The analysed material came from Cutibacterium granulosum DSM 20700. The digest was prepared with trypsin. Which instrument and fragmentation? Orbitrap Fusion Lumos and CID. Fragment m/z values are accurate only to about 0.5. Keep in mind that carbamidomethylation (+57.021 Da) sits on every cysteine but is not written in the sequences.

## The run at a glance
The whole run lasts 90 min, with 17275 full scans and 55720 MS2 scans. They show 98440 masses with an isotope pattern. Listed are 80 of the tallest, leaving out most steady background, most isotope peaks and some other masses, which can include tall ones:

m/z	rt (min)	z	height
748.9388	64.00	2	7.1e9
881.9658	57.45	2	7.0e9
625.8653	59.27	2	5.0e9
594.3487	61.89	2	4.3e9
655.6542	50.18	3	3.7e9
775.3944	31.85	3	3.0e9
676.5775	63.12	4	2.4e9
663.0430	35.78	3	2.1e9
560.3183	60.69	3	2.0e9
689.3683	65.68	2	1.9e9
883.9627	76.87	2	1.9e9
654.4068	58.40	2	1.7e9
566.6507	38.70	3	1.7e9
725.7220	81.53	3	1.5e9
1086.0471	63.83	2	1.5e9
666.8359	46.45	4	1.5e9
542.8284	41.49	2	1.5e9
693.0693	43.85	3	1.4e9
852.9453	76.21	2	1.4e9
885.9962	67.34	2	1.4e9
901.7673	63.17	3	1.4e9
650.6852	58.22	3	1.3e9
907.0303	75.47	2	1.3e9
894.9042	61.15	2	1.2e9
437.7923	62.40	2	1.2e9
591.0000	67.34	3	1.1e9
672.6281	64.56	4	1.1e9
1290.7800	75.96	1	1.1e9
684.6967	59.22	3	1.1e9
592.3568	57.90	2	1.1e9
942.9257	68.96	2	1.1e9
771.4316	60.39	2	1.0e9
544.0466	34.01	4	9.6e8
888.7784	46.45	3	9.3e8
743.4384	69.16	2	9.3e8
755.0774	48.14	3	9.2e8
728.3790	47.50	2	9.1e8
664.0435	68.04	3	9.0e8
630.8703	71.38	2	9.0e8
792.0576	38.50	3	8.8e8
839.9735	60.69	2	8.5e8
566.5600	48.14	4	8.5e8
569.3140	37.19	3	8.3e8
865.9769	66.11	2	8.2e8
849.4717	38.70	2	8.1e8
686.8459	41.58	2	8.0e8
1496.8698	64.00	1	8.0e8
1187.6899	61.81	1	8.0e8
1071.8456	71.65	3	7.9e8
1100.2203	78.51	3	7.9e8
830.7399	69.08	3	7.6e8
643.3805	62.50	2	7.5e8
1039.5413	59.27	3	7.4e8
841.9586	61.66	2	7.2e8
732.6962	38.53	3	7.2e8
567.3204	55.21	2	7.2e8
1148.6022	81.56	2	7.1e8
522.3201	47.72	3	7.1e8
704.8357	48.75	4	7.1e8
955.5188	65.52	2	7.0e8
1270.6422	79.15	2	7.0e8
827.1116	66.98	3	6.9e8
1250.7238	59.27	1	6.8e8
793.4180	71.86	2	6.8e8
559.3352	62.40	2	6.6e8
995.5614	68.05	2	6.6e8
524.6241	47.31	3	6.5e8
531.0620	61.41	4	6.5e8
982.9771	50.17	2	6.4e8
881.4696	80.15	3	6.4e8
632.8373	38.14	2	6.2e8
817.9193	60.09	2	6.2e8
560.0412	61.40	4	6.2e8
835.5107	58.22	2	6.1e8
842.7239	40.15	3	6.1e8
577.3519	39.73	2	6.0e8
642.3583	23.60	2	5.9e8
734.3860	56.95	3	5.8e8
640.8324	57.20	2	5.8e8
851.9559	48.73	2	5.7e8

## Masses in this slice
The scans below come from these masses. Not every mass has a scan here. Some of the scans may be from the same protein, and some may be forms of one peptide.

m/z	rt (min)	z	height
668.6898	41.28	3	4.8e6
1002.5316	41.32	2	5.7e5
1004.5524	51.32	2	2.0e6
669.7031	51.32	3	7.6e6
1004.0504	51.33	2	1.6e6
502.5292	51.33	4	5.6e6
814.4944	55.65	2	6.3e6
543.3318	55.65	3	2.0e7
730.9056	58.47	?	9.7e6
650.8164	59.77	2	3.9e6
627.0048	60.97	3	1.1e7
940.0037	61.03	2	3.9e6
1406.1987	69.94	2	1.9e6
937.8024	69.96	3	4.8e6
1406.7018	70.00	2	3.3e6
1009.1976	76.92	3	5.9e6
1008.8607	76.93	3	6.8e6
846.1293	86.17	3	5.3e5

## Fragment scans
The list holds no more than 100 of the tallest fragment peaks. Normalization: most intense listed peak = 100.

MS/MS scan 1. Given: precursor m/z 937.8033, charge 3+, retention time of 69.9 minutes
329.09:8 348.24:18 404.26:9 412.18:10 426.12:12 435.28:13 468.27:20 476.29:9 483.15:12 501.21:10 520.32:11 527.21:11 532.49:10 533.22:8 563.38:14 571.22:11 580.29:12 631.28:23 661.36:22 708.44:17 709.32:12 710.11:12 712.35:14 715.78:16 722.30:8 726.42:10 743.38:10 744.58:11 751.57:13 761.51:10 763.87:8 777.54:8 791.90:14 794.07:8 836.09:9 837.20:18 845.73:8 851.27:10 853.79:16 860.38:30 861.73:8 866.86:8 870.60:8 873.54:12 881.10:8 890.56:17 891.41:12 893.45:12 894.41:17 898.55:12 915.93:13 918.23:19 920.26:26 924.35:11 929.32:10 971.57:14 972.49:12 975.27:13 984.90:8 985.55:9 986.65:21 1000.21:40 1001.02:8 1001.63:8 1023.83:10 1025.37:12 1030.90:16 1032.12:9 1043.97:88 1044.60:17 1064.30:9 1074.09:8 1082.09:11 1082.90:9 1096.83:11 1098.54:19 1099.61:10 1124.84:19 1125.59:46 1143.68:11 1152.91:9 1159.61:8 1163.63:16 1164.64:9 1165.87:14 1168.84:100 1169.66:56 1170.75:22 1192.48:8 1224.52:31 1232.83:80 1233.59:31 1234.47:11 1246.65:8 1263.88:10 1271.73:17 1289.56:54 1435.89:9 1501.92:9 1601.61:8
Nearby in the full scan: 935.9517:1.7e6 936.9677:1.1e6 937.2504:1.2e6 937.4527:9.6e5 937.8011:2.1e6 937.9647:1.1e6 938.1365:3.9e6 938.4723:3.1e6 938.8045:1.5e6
Suggested sequence: SFLQSYSGGVLMISHDTDLVEATVNK
Estimated probability: 0.99
Not ruled out: -
Source protein: ABC transporter (L860_05250, A0A9X5LTT7)
Interpreted peaks: 348.24 (b3), 476.29 (b4), 532.49 (y5), 563.38 (b5), 661.36 (y6), 726.42 (b6), 743.38 (y7-NH3), 837.20 (y15^2), 861.73 (b16^2), 870.60 (b8), 873.54 (y8), 893.45 (y16^2), 971.57 (y18^2 or y9-NH3), 1000.21 (y19^2), 1043.97 (y20^2), 1159.61 (y22-H2O^2), 1168.84 (y22^2), 1232.83 (y23^2), 1289.56 (y24^2)

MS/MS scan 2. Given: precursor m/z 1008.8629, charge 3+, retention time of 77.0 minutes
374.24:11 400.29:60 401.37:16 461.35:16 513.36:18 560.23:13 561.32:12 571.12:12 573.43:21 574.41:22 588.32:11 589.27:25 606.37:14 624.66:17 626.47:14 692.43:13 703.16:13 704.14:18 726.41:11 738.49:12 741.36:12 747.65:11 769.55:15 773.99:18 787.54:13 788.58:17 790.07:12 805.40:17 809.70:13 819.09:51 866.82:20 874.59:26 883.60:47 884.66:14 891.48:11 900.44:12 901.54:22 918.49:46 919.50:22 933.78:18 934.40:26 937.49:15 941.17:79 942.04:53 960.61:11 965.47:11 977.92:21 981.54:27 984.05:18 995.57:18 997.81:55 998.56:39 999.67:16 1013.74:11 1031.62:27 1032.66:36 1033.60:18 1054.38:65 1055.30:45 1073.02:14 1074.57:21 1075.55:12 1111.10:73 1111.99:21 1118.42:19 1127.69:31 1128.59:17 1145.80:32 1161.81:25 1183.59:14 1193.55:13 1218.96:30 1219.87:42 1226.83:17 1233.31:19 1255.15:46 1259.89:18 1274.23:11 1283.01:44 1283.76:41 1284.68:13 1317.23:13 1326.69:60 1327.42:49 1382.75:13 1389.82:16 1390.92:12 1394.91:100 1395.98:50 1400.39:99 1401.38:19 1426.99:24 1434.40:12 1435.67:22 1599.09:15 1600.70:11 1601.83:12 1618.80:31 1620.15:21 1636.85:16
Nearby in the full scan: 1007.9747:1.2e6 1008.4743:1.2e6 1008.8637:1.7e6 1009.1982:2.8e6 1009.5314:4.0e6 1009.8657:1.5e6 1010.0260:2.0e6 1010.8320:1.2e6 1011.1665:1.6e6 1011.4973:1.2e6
Suggested sequence: ILFSGADTLLLDEPTNHLDADSIVWLR
Estimated probability: 0.99
Not ruled out: -
Source protein: ABC transporter (L860_05250, A0A9X5LTT7)
Interpreted peaks: 374.24 (b3), 461.35 (b4), 573.43 (y4), 589.27 (b6), 805.40 (b8), 819.09 (y14^2), 883.60 (y15^2), 900.44 (b9-H2O), 918.49 (b9), 941.17 (y16^2), 997.81 (y17^2), 1031.62 (b10), 1054.38 (y18^2), 1074.57 (y9), 1075.55 (y9 13C), 1218.96 (y21^2), 1226.83 (b23^2), 1259.89 (b12), 1283.01 (y23^2), 1636.85 (y14)

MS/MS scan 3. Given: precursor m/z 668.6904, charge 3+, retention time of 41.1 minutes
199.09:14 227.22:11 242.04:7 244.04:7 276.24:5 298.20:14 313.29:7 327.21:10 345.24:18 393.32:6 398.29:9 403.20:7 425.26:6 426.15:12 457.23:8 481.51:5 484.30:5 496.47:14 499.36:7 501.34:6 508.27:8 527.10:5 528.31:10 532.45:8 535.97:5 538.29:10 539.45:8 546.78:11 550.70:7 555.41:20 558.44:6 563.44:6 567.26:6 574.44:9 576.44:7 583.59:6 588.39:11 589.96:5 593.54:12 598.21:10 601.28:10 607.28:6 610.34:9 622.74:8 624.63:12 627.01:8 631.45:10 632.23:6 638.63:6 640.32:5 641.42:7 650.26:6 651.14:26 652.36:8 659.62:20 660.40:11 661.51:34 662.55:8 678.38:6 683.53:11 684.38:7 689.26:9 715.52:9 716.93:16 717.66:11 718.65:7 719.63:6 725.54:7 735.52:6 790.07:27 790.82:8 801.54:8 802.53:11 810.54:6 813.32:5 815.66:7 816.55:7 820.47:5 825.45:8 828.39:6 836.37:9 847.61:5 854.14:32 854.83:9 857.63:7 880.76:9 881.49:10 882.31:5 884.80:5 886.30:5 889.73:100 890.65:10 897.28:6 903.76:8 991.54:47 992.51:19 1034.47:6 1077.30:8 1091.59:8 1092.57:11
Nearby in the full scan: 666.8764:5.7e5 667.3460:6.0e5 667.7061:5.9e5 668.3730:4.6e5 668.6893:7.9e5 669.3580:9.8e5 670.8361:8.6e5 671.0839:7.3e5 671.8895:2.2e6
Suggested sequence: ILAGAEQPDTGEVIAGHGLR
Estimated probability: 0.99
Not ruled out: -
Source protein: ABC transporter (L860_05250, A0A9X5LTT7)
Interpreted peaks: 199.09 (a2), 227.22 (b2), 298.20 (b3), 327.21 (y3-H2O or a4), 345.24 (y3), 398.29 (a5), 426.15 (b5), 555.41 (b6 or y11^2), 610.34 (y6), 661.51 (y13^2), 683.53 (b7), 790.07 (y15^2), 825.45 (y16^2), 854.14 (y17^2), 889.73 (y18^2), 991.54 (y10-NH3), 992.51 (y10-NH3 13C)

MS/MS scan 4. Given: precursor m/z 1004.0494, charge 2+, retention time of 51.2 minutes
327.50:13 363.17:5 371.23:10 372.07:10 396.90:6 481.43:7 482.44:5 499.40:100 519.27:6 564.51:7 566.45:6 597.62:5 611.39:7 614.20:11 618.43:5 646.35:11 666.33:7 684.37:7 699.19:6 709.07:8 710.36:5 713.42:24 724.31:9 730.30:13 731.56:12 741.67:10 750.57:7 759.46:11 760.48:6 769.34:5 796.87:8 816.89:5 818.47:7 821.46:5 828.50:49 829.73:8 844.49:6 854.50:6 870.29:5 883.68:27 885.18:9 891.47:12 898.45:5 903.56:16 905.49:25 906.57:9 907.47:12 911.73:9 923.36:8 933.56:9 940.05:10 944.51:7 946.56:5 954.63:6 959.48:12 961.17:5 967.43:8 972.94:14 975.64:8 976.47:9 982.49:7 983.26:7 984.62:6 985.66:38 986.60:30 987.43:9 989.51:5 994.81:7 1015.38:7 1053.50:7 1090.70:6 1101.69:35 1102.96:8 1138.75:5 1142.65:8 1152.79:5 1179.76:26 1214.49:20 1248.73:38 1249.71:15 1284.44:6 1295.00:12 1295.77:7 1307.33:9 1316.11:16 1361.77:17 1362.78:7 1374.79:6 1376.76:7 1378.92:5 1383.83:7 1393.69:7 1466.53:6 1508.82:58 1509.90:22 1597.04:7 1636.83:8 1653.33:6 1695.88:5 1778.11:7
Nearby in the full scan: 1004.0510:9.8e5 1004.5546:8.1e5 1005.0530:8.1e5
Suggested sequence: KILGSFLFTGDDVDKPVR
Estimated probability: 0.99
Not ruled out: -
Source protein: ABC transporter (L860_05250, A0A9X5LTT7)
Interpreted peaks: 371.23 (y3), 499.40 (y4 or b5), 618.43 (a6), 646.35 (b6), 713.42 (y6), 731.56 (a7), 741.67 (b7-H2O), 759.46 (b7), 760.48 (b7 13C), 828.50 (y7), 883.68 (y16^2), 906.57 (b8), 940.05 (y17^2), 982.49 (y9-H2O), 1101.69 (y10), 1179.76 (b11), 1248.73 (y11), 1249.71 (y11 13C), 1361.77 (y12), 1362.78 (y12 13C), 1376.76 (b13-NH3), 1393.69 (b13), 1508.82 (y13), 1509.90 (y13 13C), 1636.83 (b15)

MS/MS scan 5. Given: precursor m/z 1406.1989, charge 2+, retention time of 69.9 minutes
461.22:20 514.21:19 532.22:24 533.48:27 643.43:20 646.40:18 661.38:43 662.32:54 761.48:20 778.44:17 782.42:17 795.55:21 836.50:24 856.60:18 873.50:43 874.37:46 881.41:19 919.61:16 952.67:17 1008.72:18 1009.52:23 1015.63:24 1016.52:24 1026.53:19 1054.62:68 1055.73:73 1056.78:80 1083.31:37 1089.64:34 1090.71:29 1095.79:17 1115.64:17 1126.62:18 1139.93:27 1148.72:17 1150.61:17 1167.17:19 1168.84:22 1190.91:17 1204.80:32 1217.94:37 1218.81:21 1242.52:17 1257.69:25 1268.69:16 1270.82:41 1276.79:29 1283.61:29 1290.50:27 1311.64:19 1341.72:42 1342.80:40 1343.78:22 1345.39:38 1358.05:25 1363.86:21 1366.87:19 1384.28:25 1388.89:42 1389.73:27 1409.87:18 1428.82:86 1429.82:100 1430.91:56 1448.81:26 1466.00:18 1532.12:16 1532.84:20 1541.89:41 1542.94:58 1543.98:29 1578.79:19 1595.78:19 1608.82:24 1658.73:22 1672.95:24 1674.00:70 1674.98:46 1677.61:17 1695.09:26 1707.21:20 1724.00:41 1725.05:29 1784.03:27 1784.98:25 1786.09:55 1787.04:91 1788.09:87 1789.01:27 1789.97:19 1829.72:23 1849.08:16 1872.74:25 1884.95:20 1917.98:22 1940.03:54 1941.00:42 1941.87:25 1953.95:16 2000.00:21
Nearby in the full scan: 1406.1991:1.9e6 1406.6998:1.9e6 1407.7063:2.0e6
The same neutral mass as scan 1, in a different charge state and at about the same time. The peaks in common include scan 1's y5, y6, y8 and y22^2.
Suggested sequence: SFLQSYSGGVLMISHDTDLVEATVNK
Estimated probability: 0.99
Not ruled out: -
Source protein: ABC transporter (L860_05250, A0A9X5LTT7)
Interpreted peaks: 461.22 (y4), 532.22 (y5), 643.43 (y6-H2O), 661.38 (y6), 795.55 (b7-H2O), 856.60 (y8-NH3), 873.50 (y8), 1008.72 (b10-H2O), 1009.52 (b10-NH3), 1026.53 (b10), 1089.64 (y10), 1090.71 (y10 13C), 1168.84 (y22^2), 1204.80 (y11), 1270.82 (b12), 1341.72 (y12), 1342.80 (y12 13C), 1366.87 (b13-NH3), 1428.82 (y13), 1541.89 (y14), 1672.95 (y15), 1786.09 (y16), 1884.95 (y17)

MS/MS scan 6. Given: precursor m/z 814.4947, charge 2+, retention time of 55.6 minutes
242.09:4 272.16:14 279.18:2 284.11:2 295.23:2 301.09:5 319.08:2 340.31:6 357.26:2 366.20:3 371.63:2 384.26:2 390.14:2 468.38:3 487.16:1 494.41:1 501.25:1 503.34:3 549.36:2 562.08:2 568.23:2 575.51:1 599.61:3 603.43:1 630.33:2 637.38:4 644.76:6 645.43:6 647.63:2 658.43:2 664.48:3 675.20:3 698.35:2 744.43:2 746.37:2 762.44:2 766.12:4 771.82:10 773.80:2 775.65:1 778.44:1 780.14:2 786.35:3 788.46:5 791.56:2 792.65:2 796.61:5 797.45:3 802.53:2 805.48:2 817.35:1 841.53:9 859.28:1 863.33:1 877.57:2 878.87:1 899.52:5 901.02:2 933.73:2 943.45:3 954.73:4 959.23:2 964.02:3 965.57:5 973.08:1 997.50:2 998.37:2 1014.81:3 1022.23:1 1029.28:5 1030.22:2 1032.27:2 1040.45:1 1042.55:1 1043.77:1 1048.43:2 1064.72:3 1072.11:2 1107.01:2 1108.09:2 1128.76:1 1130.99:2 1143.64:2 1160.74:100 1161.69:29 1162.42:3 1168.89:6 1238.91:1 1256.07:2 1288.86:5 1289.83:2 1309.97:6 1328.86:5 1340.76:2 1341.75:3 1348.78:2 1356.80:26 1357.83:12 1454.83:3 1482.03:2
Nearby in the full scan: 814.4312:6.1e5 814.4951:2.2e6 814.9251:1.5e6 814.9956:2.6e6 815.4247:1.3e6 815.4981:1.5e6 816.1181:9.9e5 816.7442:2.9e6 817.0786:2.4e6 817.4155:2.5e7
Suggested sequence: LLLKPVSFQVIAGDK
Estimated probability: 0.99
Not ruled out: -
Source protein: ABC transporter (L860_05250, A0A9X5LTT7)
Interpreted peaks: 340.31 (b3), 468.38 (b4), 503.34 (y5), 647.63 (b6-NH3), 664.48 (b6), 1160.74 (y11), 1161.69 (y11 13C), 1288.86 (y12), 1289.83 (y12 13C), 1309.97 (b12), 1482.03 (b14)

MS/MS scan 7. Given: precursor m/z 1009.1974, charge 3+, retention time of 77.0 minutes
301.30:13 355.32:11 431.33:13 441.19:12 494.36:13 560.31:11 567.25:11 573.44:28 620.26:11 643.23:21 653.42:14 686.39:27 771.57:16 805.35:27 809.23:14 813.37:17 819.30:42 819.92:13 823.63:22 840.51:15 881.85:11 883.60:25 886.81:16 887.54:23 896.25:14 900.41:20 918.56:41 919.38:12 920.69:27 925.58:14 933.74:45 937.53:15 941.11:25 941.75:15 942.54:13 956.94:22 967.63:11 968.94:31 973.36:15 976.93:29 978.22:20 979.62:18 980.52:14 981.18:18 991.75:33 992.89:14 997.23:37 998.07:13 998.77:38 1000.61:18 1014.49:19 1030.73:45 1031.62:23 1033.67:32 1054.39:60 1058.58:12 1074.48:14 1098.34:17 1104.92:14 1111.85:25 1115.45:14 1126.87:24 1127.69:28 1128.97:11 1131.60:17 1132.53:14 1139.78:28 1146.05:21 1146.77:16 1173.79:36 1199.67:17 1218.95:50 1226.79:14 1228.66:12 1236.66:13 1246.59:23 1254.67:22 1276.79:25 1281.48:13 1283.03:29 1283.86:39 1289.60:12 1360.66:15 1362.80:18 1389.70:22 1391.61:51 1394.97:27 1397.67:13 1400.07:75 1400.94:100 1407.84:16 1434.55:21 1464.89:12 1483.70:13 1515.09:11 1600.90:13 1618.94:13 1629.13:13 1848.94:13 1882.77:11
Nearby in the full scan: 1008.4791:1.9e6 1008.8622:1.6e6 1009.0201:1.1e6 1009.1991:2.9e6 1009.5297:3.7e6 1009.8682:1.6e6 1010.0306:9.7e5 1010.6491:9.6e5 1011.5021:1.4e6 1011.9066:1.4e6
Suggested sequence: ILFSGADTLLLDEPTNHLDADSIVWLR picked at isotope +1
Estimated probability: 0.80
Not ruled out: ILFSGADTLLLDEPTN(deam)HLDADSIVWLR, probability 0.15
The 1 Da shift has two readings: isotope or deamidation.
Source protein: ABC transporter (L860_05250, A0A9X5LTT7)
Interpreted peaks (best match): 573.44 (y4), 686.39 (y5 or b7-H2O), 805.35 (b8), 819.30 (y14^2), 883.60 (y15^2), 900.41 (b9-H2O), 918.56 (b9), 933.74 (y25^3), 941.11 (y16^2), 997.23 (y17^2), 1033.67 (b19^2), 1054.39 (y18^2), 1074.48 (y9), 1126.87 (b21^2), 1218.95 (y21^2), 1226.79 (b23^2), 1283.03 (y23^2), 1400.07 (y25^2)

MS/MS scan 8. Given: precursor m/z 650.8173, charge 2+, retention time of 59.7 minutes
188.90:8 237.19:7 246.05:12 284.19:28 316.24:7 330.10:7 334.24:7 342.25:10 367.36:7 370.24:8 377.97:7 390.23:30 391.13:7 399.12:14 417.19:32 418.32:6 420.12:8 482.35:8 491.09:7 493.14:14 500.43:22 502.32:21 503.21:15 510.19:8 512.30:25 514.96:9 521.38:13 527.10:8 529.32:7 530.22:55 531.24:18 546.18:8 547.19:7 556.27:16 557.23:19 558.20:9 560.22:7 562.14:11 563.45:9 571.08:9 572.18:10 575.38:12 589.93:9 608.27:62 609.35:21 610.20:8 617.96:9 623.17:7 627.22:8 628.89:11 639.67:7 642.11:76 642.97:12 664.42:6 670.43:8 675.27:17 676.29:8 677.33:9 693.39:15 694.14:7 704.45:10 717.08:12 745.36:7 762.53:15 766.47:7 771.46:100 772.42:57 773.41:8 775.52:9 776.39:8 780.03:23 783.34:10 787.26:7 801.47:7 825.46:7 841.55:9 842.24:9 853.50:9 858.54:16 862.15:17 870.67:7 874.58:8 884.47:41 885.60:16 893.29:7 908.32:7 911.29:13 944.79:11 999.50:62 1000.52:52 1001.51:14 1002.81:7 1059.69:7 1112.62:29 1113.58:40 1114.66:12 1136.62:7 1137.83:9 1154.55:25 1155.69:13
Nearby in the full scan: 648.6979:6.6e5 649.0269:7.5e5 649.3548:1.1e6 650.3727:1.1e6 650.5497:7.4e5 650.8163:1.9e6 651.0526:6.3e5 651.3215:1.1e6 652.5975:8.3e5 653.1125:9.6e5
Suggested sequence: STIDIYSMGWK
Estimated probability: 0.99
Not ruled out: -
Source protein: ABC transporter (L860_05250, A0A9X5LTT7)
Interpreted peaks: 284.19 (b3-H2O), 316.24 (y2-NH3), 390.23 (y3), 391.13 (y3 13C), 399.12 (b4-H2O), 417.19 (b4), 418.32 (b4 13C), 500.43 (y8^2), 502.32 (a5), 512.30 (b5-H2O), 521.38 (y4), 530.22 (b5), 531.24 (b5 13C), 608.27 (y5), 609.35 (y5 13C), 642.11 (p-H2O^2), 675.27 (b6-H2O), 676.29 (b6-H2O 13C), 693.39 (b6), 771.46 (y6), 772.42 (y6 13C), 884.47 (y7), 885.60 (y7 13C), 999.50 (y8), 1112.62 (y9), 1136.62 (b10-H2O), 1154.55 (b10), 1155.69 (b10 13C)

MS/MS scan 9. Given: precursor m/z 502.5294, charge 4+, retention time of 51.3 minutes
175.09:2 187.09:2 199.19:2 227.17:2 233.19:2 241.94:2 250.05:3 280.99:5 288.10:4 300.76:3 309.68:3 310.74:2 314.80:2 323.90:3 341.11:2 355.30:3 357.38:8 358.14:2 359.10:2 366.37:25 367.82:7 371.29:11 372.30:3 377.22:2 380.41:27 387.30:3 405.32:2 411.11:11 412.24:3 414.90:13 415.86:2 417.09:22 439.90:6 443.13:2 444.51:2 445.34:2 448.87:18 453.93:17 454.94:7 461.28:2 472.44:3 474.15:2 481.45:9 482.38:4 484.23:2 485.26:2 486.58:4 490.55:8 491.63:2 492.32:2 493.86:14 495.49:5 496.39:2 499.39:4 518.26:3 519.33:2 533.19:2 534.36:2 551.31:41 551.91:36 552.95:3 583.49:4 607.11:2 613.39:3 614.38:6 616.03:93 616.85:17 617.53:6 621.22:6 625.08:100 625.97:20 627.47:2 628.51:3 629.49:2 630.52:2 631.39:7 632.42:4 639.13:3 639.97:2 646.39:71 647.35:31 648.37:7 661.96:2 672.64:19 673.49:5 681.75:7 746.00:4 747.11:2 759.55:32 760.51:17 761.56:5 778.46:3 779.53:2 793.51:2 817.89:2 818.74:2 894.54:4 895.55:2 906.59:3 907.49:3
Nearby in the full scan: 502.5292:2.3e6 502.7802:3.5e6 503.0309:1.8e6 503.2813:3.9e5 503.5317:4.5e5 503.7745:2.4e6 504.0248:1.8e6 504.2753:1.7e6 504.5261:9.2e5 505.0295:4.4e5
The same neutral mass as scan 4, at another charge and at about the same time. Recurring here: scan 4's b6, b7, b8 and y3.
Suggested sequence: KILGSFLFTGDDVDKPVR
Estimated probability: 0.99
Not ruled out: -
Source protein: ABC transporter (L860_05250, A0A9X5LTT7)
Interpreted peaks: 355.30 (b3), 357.38 (y6^2), 371.29 (y3), 372.30 (y3 13C), 380.41 (b7^2), 414.90 (y7^2), 417.09 (y11^3), 453.93 (b8^2), 481.45 (y4-H2O or b5-H2O), 551.31 (y10^2), 614.38 (y5), 616.03 (y11-H2O^2), 625.08 (y11^2), 646.39 (b6), 647.35 (b6 13C), 672.64 (y12-H2O^2), 759.55 (b7), 760.51 (b7 13C), 906.59 (b8)

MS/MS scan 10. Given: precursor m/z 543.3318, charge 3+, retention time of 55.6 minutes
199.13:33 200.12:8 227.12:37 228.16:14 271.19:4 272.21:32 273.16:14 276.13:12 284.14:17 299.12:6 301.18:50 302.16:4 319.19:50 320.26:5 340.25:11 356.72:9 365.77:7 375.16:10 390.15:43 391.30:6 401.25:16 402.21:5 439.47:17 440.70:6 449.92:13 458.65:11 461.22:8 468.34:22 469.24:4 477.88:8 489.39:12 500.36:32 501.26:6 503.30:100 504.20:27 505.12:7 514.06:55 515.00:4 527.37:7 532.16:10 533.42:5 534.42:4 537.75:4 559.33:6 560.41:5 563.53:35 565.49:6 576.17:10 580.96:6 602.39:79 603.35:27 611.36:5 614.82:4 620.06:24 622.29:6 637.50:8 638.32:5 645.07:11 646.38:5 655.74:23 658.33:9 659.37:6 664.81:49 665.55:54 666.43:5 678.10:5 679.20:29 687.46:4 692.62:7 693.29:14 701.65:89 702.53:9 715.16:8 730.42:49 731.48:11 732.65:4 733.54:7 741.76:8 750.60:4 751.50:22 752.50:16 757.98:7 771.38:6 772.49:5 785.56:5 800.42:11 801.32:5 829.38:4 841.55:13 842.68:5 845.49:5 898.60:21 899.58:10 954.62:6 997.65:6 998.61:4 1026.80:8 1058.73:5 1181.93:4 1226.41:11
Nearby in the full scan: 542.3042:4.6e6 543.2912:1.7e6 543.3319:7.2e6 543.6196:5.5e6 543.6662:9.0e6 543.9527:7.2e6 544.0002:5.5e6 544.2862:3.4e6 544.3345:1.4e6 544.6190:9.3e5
Same neutral mass as scan 6, at another charge and at about the same time. The peaks in common include scan 6's b3, b4 and y5.
Suggested sequence: LLLKPVSFQVIAGDK
Estimated probability: 0.99
Not ruled out: -
Source protein: ABC transporter (L860_05250, A0A9X5LTT7)
Interpreted peaks: 199.13 (a2), 227.12 (b2), 319.19 (y3), 340.25 (b3), 356.72 (y7-H2O^2), 365.77 (y7^2), 390.15 (y4), 391.30 (y4 13C), 439.47 (y8^2), 449.92 (b8^2), 468.34 (b4), 469.24 (b4 13C), 503.30 (y5), 504.20 (y5 13C), 514.06 (b9^2), 532.16 (y10^2), 563.53 (b10^2), 565.49 (b5), 580.96 (y11^2), 602.39 (y6), 603.35 (y6 13C), 620.06 (b11^2), 645.07 (y12^2), 655.74 (b12^2), 701.65 (y13^2), 730.42 (y7), 731.48 (y7 13C), 733.54 (b7-H2O), 741.76 (b14^2), 751.50 (b7), 757.98 (y14^2), 898.60 (b8), 899.58 (b8 13C)

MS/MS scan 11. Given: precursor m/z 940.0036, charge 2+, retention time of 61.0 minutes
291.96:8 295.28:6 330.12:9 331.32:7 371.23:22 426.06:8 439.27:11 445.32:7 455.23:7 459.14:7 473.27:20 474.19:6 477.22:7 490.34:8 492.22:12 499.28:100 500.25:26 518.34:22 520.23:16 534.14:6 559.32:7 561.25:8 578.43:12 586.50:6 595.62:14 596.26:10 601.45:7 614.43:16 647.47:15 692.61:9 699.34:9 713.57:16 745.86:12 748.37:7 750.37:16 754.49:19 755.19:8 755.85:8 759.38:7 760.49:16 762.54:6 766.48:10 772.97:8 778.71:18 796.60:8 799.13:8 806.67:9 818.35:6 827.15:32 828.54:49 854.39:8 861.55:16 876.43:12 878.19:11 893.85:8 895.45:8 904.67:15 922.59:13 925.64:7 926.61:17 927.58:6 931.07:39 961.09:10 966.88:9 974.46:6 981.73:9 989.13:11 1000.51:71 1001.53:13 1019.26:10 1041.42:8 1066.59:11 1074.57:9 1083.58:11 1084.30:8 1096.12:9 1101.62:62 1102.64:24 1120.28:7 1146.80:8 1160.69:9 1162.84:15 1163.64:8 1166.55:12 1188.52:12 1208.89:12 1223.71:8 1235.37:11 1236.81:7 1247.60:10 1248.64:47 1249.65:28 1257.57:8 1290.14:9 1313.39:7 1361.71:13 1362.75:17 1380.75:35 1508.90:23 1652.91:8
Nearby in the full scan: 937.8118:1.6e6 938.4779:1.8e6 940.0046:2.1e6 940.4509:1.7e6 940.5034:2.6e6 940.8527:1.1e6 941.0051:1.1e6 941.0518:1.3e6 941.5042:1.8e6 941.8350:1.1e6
Against scan 4, the neutral mass is about 128.09 Da lighter. Shared peaks include scan 4's y6, y7, y10, y11 and y12. Moved by the same mass: that scan's b6 to 518.34 (b5 here), b8 to 778.71 (b7 here).
Suggested sequence: ILGSFLFTGDDVDKPVR
Estimated probability: 0.99
Not ruled out: -
Source protein: ABC transporter (L860_05250, A0A9X5LTT7)
Interpreted peaks: 371.23 (y3 or b4), 490.34 (a5), 499.28 (y4), 518.34 (b5), 614.43 (y5), 713.57 (y6), 750.37 (a7), 755.19 (y13^2 or b14^2), 760.49 (b7-H2O), 778.71 (b7), 827.15 (y15^2), 828.54 (y7), 861.55 (b8-H2O), 925.64 (y8-H2O), 926.61 (y8-NH3), 927.58 (y8-NH3 13C), 931.07 (p-H2O^2), 1000.51 (y9), 1001.53 (y9 13C), 1083.58 (y10-H2O), 1101.62 (y10), 1102.64 (y10 13C), 1166.55 (b11), 1247.60 (b12-H2O), 1248.64 (y11), 1249.65 (y11 13C), 1361.71 (y12), 1362.75 (b13-H2O), 1380.75 (b13), 1508.90 (y13 or b14), 1652.91 (y15)

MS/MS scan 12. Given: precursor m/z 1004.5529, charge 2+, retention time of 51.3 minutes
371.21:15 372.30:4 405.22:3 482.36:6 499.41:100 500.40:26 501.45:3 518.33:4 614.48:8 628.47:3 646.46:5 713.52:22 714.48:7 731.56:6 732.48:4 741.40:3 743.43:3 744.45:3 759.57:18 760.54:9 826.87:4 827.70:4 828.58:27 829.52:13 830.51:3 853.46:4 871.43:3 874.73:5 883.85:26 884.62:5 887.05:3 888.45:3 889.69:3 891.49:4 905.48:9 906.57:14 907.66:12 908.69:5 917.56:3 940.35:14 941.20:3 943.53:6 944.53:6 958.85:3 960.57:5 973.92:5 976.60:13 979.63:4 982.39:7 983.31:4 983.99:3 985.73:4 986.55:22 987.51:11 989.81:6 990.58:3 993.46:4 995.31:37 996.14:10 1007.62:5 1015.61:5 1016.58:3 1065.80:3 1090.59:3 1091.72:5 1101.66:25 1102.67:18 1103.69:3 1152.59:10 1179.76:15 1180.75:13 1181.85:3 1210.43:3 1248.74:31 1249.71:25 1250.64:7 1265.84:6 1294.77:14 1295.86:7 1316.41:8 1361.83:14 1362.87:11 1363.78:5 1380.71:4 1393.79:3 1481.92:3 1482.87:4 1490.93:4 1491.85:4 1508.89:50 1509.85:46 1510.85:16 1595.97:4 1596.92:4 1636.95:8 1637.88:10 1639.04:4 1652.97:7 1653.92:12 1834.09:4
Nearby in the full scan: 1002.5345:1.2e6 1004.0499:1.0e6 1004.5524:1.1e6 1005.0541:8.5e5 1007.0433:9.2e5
Suggested sequence: KILGSFLFTGDDVDKPVR picked at isotope +1
Estimated probability: 0.99
Not ruled out: -
Source protein: ABC transporter (L860_05250, A0A9X5LTT7)
Interpreted peaks: 371.21 (y3), 372.30 (y3 13C), 499.41 (y4 or b5), 614.48 (y5), 628.47 (b6-H2O), 646.46 (b6), 713.52 (y6), 714.48 (y6 13C), 731.56 (a7), 759.57 (b7), 760.54 (b7 13C), 828.58 (y7), 829.52 (y7 13C), 883.85 (y16^2), 889.69 (b8-NH3), 906.57 (b8), 940.35 (y17^2), 943.53 (y8), 989.81 (b9-H2O), 995.31 (p-H2O^2), 1007.62 (b9), 1101.66 (y10), 1102.67 (y10 13C), 1179.76 (b11), 1180.75 (b11 13C), 1248.74 (y11), 1249.71 (y11 13C), 1294.77 (b12), 1295.86 (b12 13C), 1361.83 (y12), 1362.87 (y12 13C), 1393.79 (b13), 1508.89 (y13), 1509.85 (y13 13C), 1595.97 (y14), 1596.92 (y14 13C), 1636.95 (b15), 1637.88 (b15 13C), 1652.97 (y15)

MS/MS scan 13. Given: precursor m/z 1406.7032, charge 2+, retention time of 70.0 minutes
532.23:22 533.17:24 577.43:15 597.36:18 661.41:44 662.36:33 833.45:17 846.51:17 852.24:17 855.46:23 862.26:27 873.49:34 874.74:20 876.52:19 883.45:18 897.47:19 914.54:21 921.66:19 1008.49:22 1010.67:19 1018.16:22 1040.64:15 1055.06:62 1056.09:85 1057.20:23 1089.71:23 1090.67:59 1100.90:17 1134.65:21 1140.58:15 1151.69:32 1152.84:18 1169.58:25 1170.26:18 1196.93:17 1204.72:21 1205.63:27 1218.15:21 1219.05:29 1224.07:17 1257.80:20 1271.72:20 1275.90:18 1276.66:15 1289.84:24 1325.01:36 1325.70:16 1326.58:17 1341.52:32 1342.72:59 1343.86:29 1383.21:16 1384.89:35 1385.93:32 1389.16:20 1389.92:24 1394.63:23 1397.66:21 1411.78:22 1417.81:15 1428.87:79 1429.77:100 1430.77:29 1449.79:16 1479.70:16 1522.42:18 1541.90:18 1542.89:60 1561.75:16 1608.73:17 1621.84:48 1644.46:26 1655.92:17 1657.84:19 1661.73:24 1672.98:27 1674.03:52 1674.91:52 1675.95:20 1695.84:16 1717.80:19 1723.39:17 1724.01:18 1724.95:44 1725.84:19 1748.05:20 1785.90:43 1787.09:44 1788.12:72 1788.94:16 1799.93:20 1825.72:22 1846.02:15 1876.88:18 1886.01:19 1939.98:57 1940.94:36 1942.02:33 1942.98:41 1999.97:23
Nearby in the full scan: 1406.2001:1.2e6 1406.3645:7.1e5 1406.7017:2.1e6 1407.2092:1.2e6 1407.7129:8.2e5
Against scan 1, this peptide measures about 1.00 Da heavier. The peaks in common include scan 1's y5, y6, y8 and y24^2.
Suggested sequence: SFLQ(deam)SYSGGVLMISHDTDLVEATVNK
Estimated probability: 0.85
Not ruled out: another sequence or form, probability 0.15
Source protein: ABC transporter (L860_05250, A0A9X5LTT7)
Interpreted peaks: 532.23 (y5), 661.41 (y6), 855.46 (y8-H2O), 873.49 (y8), 1089.71 (y10), 1140.58 (b11), 1204.72 (y11), 1271.72 (b12), 1289.84 (y24^2), 1341.52 (y12), 1384.89 (b13), 1385.93 (b13 13C), 1397.66 (p-H2O^2), 1411.78 (y13-NH3), 1428.87 (y13), 1541.90 (y14), 1608.73 (b15), 1655.92 (y15-NH3), 1672.98 (y15), 1724.01 (b16), 1785.90 (y16), 1787.09 (y16 13C), 1939.98 (b18), 1940.94 (b18 13C), 1942.02 (y18), 1942.98 (y18 13C)

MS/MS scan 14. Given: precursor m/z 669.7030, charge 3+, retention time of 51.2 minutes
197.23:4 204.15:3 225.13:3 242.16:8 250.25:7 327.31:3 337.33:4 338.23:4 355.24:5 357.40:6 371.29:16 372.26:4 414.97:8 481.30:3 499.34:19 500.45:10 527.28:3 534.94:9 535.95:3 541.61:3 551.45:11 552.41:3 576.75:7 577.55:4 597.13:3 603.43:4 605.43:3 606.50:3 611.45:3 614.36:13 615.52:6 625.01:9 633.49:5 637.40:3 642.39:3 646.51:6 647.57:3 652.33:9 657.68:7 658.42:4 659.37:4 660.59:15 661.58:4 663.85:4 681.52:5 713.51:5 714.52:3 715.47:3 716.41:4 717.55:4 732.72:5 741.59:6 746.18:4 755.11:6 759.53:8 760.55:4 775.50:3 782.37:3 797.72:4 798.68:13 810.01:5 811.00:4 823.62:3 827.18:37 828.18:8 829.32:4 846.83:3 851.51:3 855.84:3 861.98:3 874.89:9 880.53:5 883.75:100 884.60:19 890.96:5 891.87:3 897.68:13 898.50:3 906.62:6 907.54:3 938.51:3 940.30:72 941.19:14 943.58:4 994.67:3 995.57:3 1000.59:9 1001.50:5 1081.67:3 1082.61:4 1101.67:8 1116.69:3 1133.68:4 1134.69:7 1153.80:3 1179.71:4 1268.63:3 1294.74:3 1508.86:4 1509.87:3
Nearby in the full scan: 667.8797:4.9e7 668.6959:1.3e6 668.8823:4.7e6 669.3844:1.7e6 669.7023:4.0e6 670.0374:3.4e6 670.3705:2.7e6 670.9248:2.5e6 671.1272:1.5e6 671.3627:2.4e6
The same neutral mass as scan 9, at another charge and at about the same time. Recurring here: that scan's b6, b7, b8, y3, y5, y7^2, y10^2 and y11^2.
Suggested sequence: KILGSFLFTGDDVDKPVR
Estimated probability: 0.99
Not ruled out: -
Source protein: ABC transporter (L860_05250, A0A9X5LTT7)
Interpreted peaks: 225.13 (b2-NH3), 242.16 (b2), 327.31 (a3), 355.24 (b3), 371.29 (y3), 372.26 (y3 13C), 414.97 (y7^2), 499.34 (y4 or b5), 551.45 (y10^2), 614.36 (y5), 615.52 (y5 13C), 625.01 (y11^2), 646.51 (b6), 647.57 (b6 13C), 681.52 (y12^2), 713.51 (y6), 714.52 (y6 13C), 759.53 (b7), 760.55 (b7 13C), 798.68 (y14^2), 827.18 (y15^2), 874.89 (y16-NH3^2 or y16-H2O^2), 883.75 (y16^2), 906.62 (b8), 907.54 (b8 13C), 940.30 (y17^2), 943.58 (y8), 1000.59 (y9), 1001.50 (y9 13C), 1101.67 (y10), 1179.71 (b11), 1294.74 (b12)

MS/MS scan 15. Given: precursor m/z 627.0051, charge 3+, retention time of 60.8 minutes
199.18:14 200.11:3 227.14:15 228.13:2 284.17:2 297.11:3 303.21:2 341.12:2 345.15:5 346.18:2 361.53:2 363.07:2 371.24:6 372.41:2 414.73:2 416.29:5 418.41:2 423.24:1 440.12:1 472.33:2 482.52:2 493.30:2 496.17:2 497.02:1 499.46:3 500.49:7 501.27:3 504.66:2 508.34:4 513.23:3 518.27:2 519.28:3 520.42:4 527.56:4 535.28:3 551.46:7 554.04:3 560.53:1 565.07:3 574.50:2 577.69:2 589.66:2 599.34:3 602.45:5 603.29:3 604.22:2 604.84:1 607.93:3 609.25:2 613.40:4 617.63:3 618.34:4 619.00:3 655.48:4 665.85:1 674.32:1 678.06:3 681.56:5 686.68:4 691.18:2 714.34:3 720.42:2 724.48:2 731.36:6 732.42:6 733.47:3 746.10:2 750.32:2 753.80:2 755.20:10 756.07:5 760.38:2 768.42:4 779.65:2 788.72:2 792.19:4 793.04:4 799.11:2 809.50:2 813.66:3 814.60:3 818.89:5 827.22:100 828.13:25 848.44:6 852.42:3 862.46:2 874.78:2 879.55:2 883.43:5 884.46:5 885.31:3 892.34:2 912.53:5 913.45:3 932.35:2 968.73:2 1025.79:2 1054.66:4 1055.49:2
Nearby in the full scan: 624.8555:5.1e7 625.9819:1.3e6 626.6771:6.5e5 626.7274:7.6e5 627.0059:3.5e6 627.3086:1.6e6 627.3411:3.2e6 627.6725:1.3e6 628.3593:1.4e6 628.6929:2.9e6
The same neutral mass as scan 11, in a different charge state and at about the same time. Shared peaks include that scan's b5, y4 and y15^2.
Suggested sequence: ILGSFLFTGDDVDKPVR
Estimated probability: 0.99
Not ruled out: -
Source protein: ABC transporter (L860_05250, A0A9X5LTT7)
Interpreted peaks: 199.18 (a2), 227.14 (b2), 284.17 (b3), 499.46 (y4), 518.27 (b5), 613.40 (b6-H2O), 755.20 (y13^2 or b14^2), 827.22 (y15^2)

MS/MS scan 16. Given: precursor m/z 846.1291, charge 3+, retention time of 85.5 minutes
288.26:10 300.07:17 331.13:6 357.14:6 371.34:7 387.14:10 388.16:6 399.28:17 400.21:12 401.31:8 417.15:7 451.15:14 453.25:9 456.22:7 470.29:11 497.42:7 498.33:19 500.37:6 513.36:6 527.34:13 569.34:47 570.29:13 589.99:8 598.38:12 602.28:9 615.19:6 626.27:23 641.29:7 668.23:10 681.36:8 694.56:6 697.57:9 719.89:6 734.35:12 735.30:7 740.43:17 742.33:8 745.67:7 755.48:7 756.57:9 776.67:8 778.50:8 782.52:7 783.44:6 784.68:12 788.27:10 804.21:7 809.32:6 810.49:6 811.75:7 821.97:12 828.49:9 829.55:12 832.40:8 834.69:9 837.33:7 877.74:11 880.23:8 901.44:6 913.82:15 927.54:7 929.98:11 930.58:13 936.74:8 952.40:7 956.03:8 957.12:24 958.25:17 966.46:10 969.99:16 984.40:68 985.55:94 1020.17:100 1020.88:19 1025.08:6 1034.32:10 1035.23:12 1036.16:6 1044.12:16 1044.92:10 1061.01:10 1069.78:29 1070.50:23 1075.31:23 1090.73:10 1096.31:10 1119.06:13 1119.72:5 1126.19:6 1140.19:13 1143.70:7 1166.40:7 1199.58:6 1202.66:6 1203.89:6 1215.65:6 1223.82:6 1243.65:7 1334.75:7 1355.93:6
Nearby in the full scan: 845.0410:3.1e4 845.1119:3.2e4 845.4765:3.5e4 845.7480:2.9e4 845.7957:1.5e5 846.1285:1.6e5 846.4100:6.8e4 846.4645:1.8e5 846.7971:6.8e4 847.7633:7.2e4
Suggested sequence: EQVLGAIANFGGAIVLVTHDEGAVR
Estimated probability: 0.90
Not ruled out: -
Source protein: ABC transporter (L860_05250, A0A9X5LTT7)
Interpreted peaks: 357.14 (b3), 453.25 (b4-NH3), 470.29 (b4), 513.36 (y5-H2O), 527.34 (b5), 598.38 (b6), 782.52 (b8), 877.74 (b18^2), 913.82 (y18^2), 966.46 (y9-NH3), 969.99 (y19^2), 1034.32 (y21^2), 1090.73 (y22^2), 1140.19 (y23^2)

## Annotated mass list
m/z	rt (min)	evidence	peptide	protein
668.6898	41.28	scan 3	ILAGAEQPDTGEVIAGHGLR	ABC transporter (A0A9X5LTT7)
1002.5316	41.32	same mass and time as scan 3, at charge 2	ILAGAEQPDTGEVIAGHGLR	ABC transporter (A0A9X5LTT7)
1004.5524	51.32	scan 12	KILGSFLFTGDDVDKPVR picked at isotope +1	ABC transporter (A0A9X5LTT7)
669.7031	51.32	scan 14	KILGSFLFTGDDVDKPVR	ABC transporter (A0A9X5LTT7)
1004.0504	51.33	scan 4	KILGSFLFTGDDVDKPVR	ABC transporter (A0A9X5LTT7)
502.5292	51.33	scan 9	KILGSFLFTGDDVDKPVR	ABC transporter (A0A9X5LTT7)
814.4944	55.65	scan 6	LLLKPVSFQVIAGDK	ABC transporter (A0A9X5LTT7)
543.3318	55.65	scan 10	LLLKPVSFQVIAGDK	ABC transporter (A0A9X5LTT7)
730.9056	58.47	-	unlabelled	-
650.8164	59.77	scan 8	STIDIYSMGWK	ABC transporter (A0A9X5LTT7)
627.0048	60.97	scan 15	ILGSFLFTGDDVDKPVR	ABC transporter (A0A9X5LTT7)
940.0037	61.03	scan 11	ILGSFLFTGDDVDKPVR	ABC transporter (A0A9X5LTT7)
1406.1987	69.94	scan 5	SFLQSYSGGVLMISHDTDLVEATVNK	ABC transporter (A0A9X5LTT7)
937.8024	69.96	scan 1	SFLQSYSGGVLMISHDTDLVEATVNK	ABC transporter (A0A9X5LTT7)
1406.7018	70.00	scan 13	SFLQ(deam)SYSGGVLMISHDTDLVEATVNK	ABC transporter (A0A9X5LTT7)
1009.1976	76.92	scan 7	ILFSGADTLLLDEPTNHLDADSIVWLR picked at isotope +1 (uncertain)	ABC transporter (A0A9X5LTT7)
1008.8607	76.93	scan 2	ILFSGADTLLLDEPTNHLDADSIVWLR	ABC transporter (A0A9X5LTT7)
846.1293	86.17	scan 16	EQVLGAIANFGGAIVLVTHDEGAVR	ABC transporter (A0A9X5LTT7)

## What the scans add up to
- Scans 1, 2, 3, 4, 5, 6, 7, 8, 9, 10, 11, 12, 13, 14, 15 and 16: 8 peptides of ABC transporter (L860_05250, A0A9X5LTT7). These scans cover residues 15-29, 172-224, 233-243, 370-389, 424-441 and 479-503 of its 532 residues.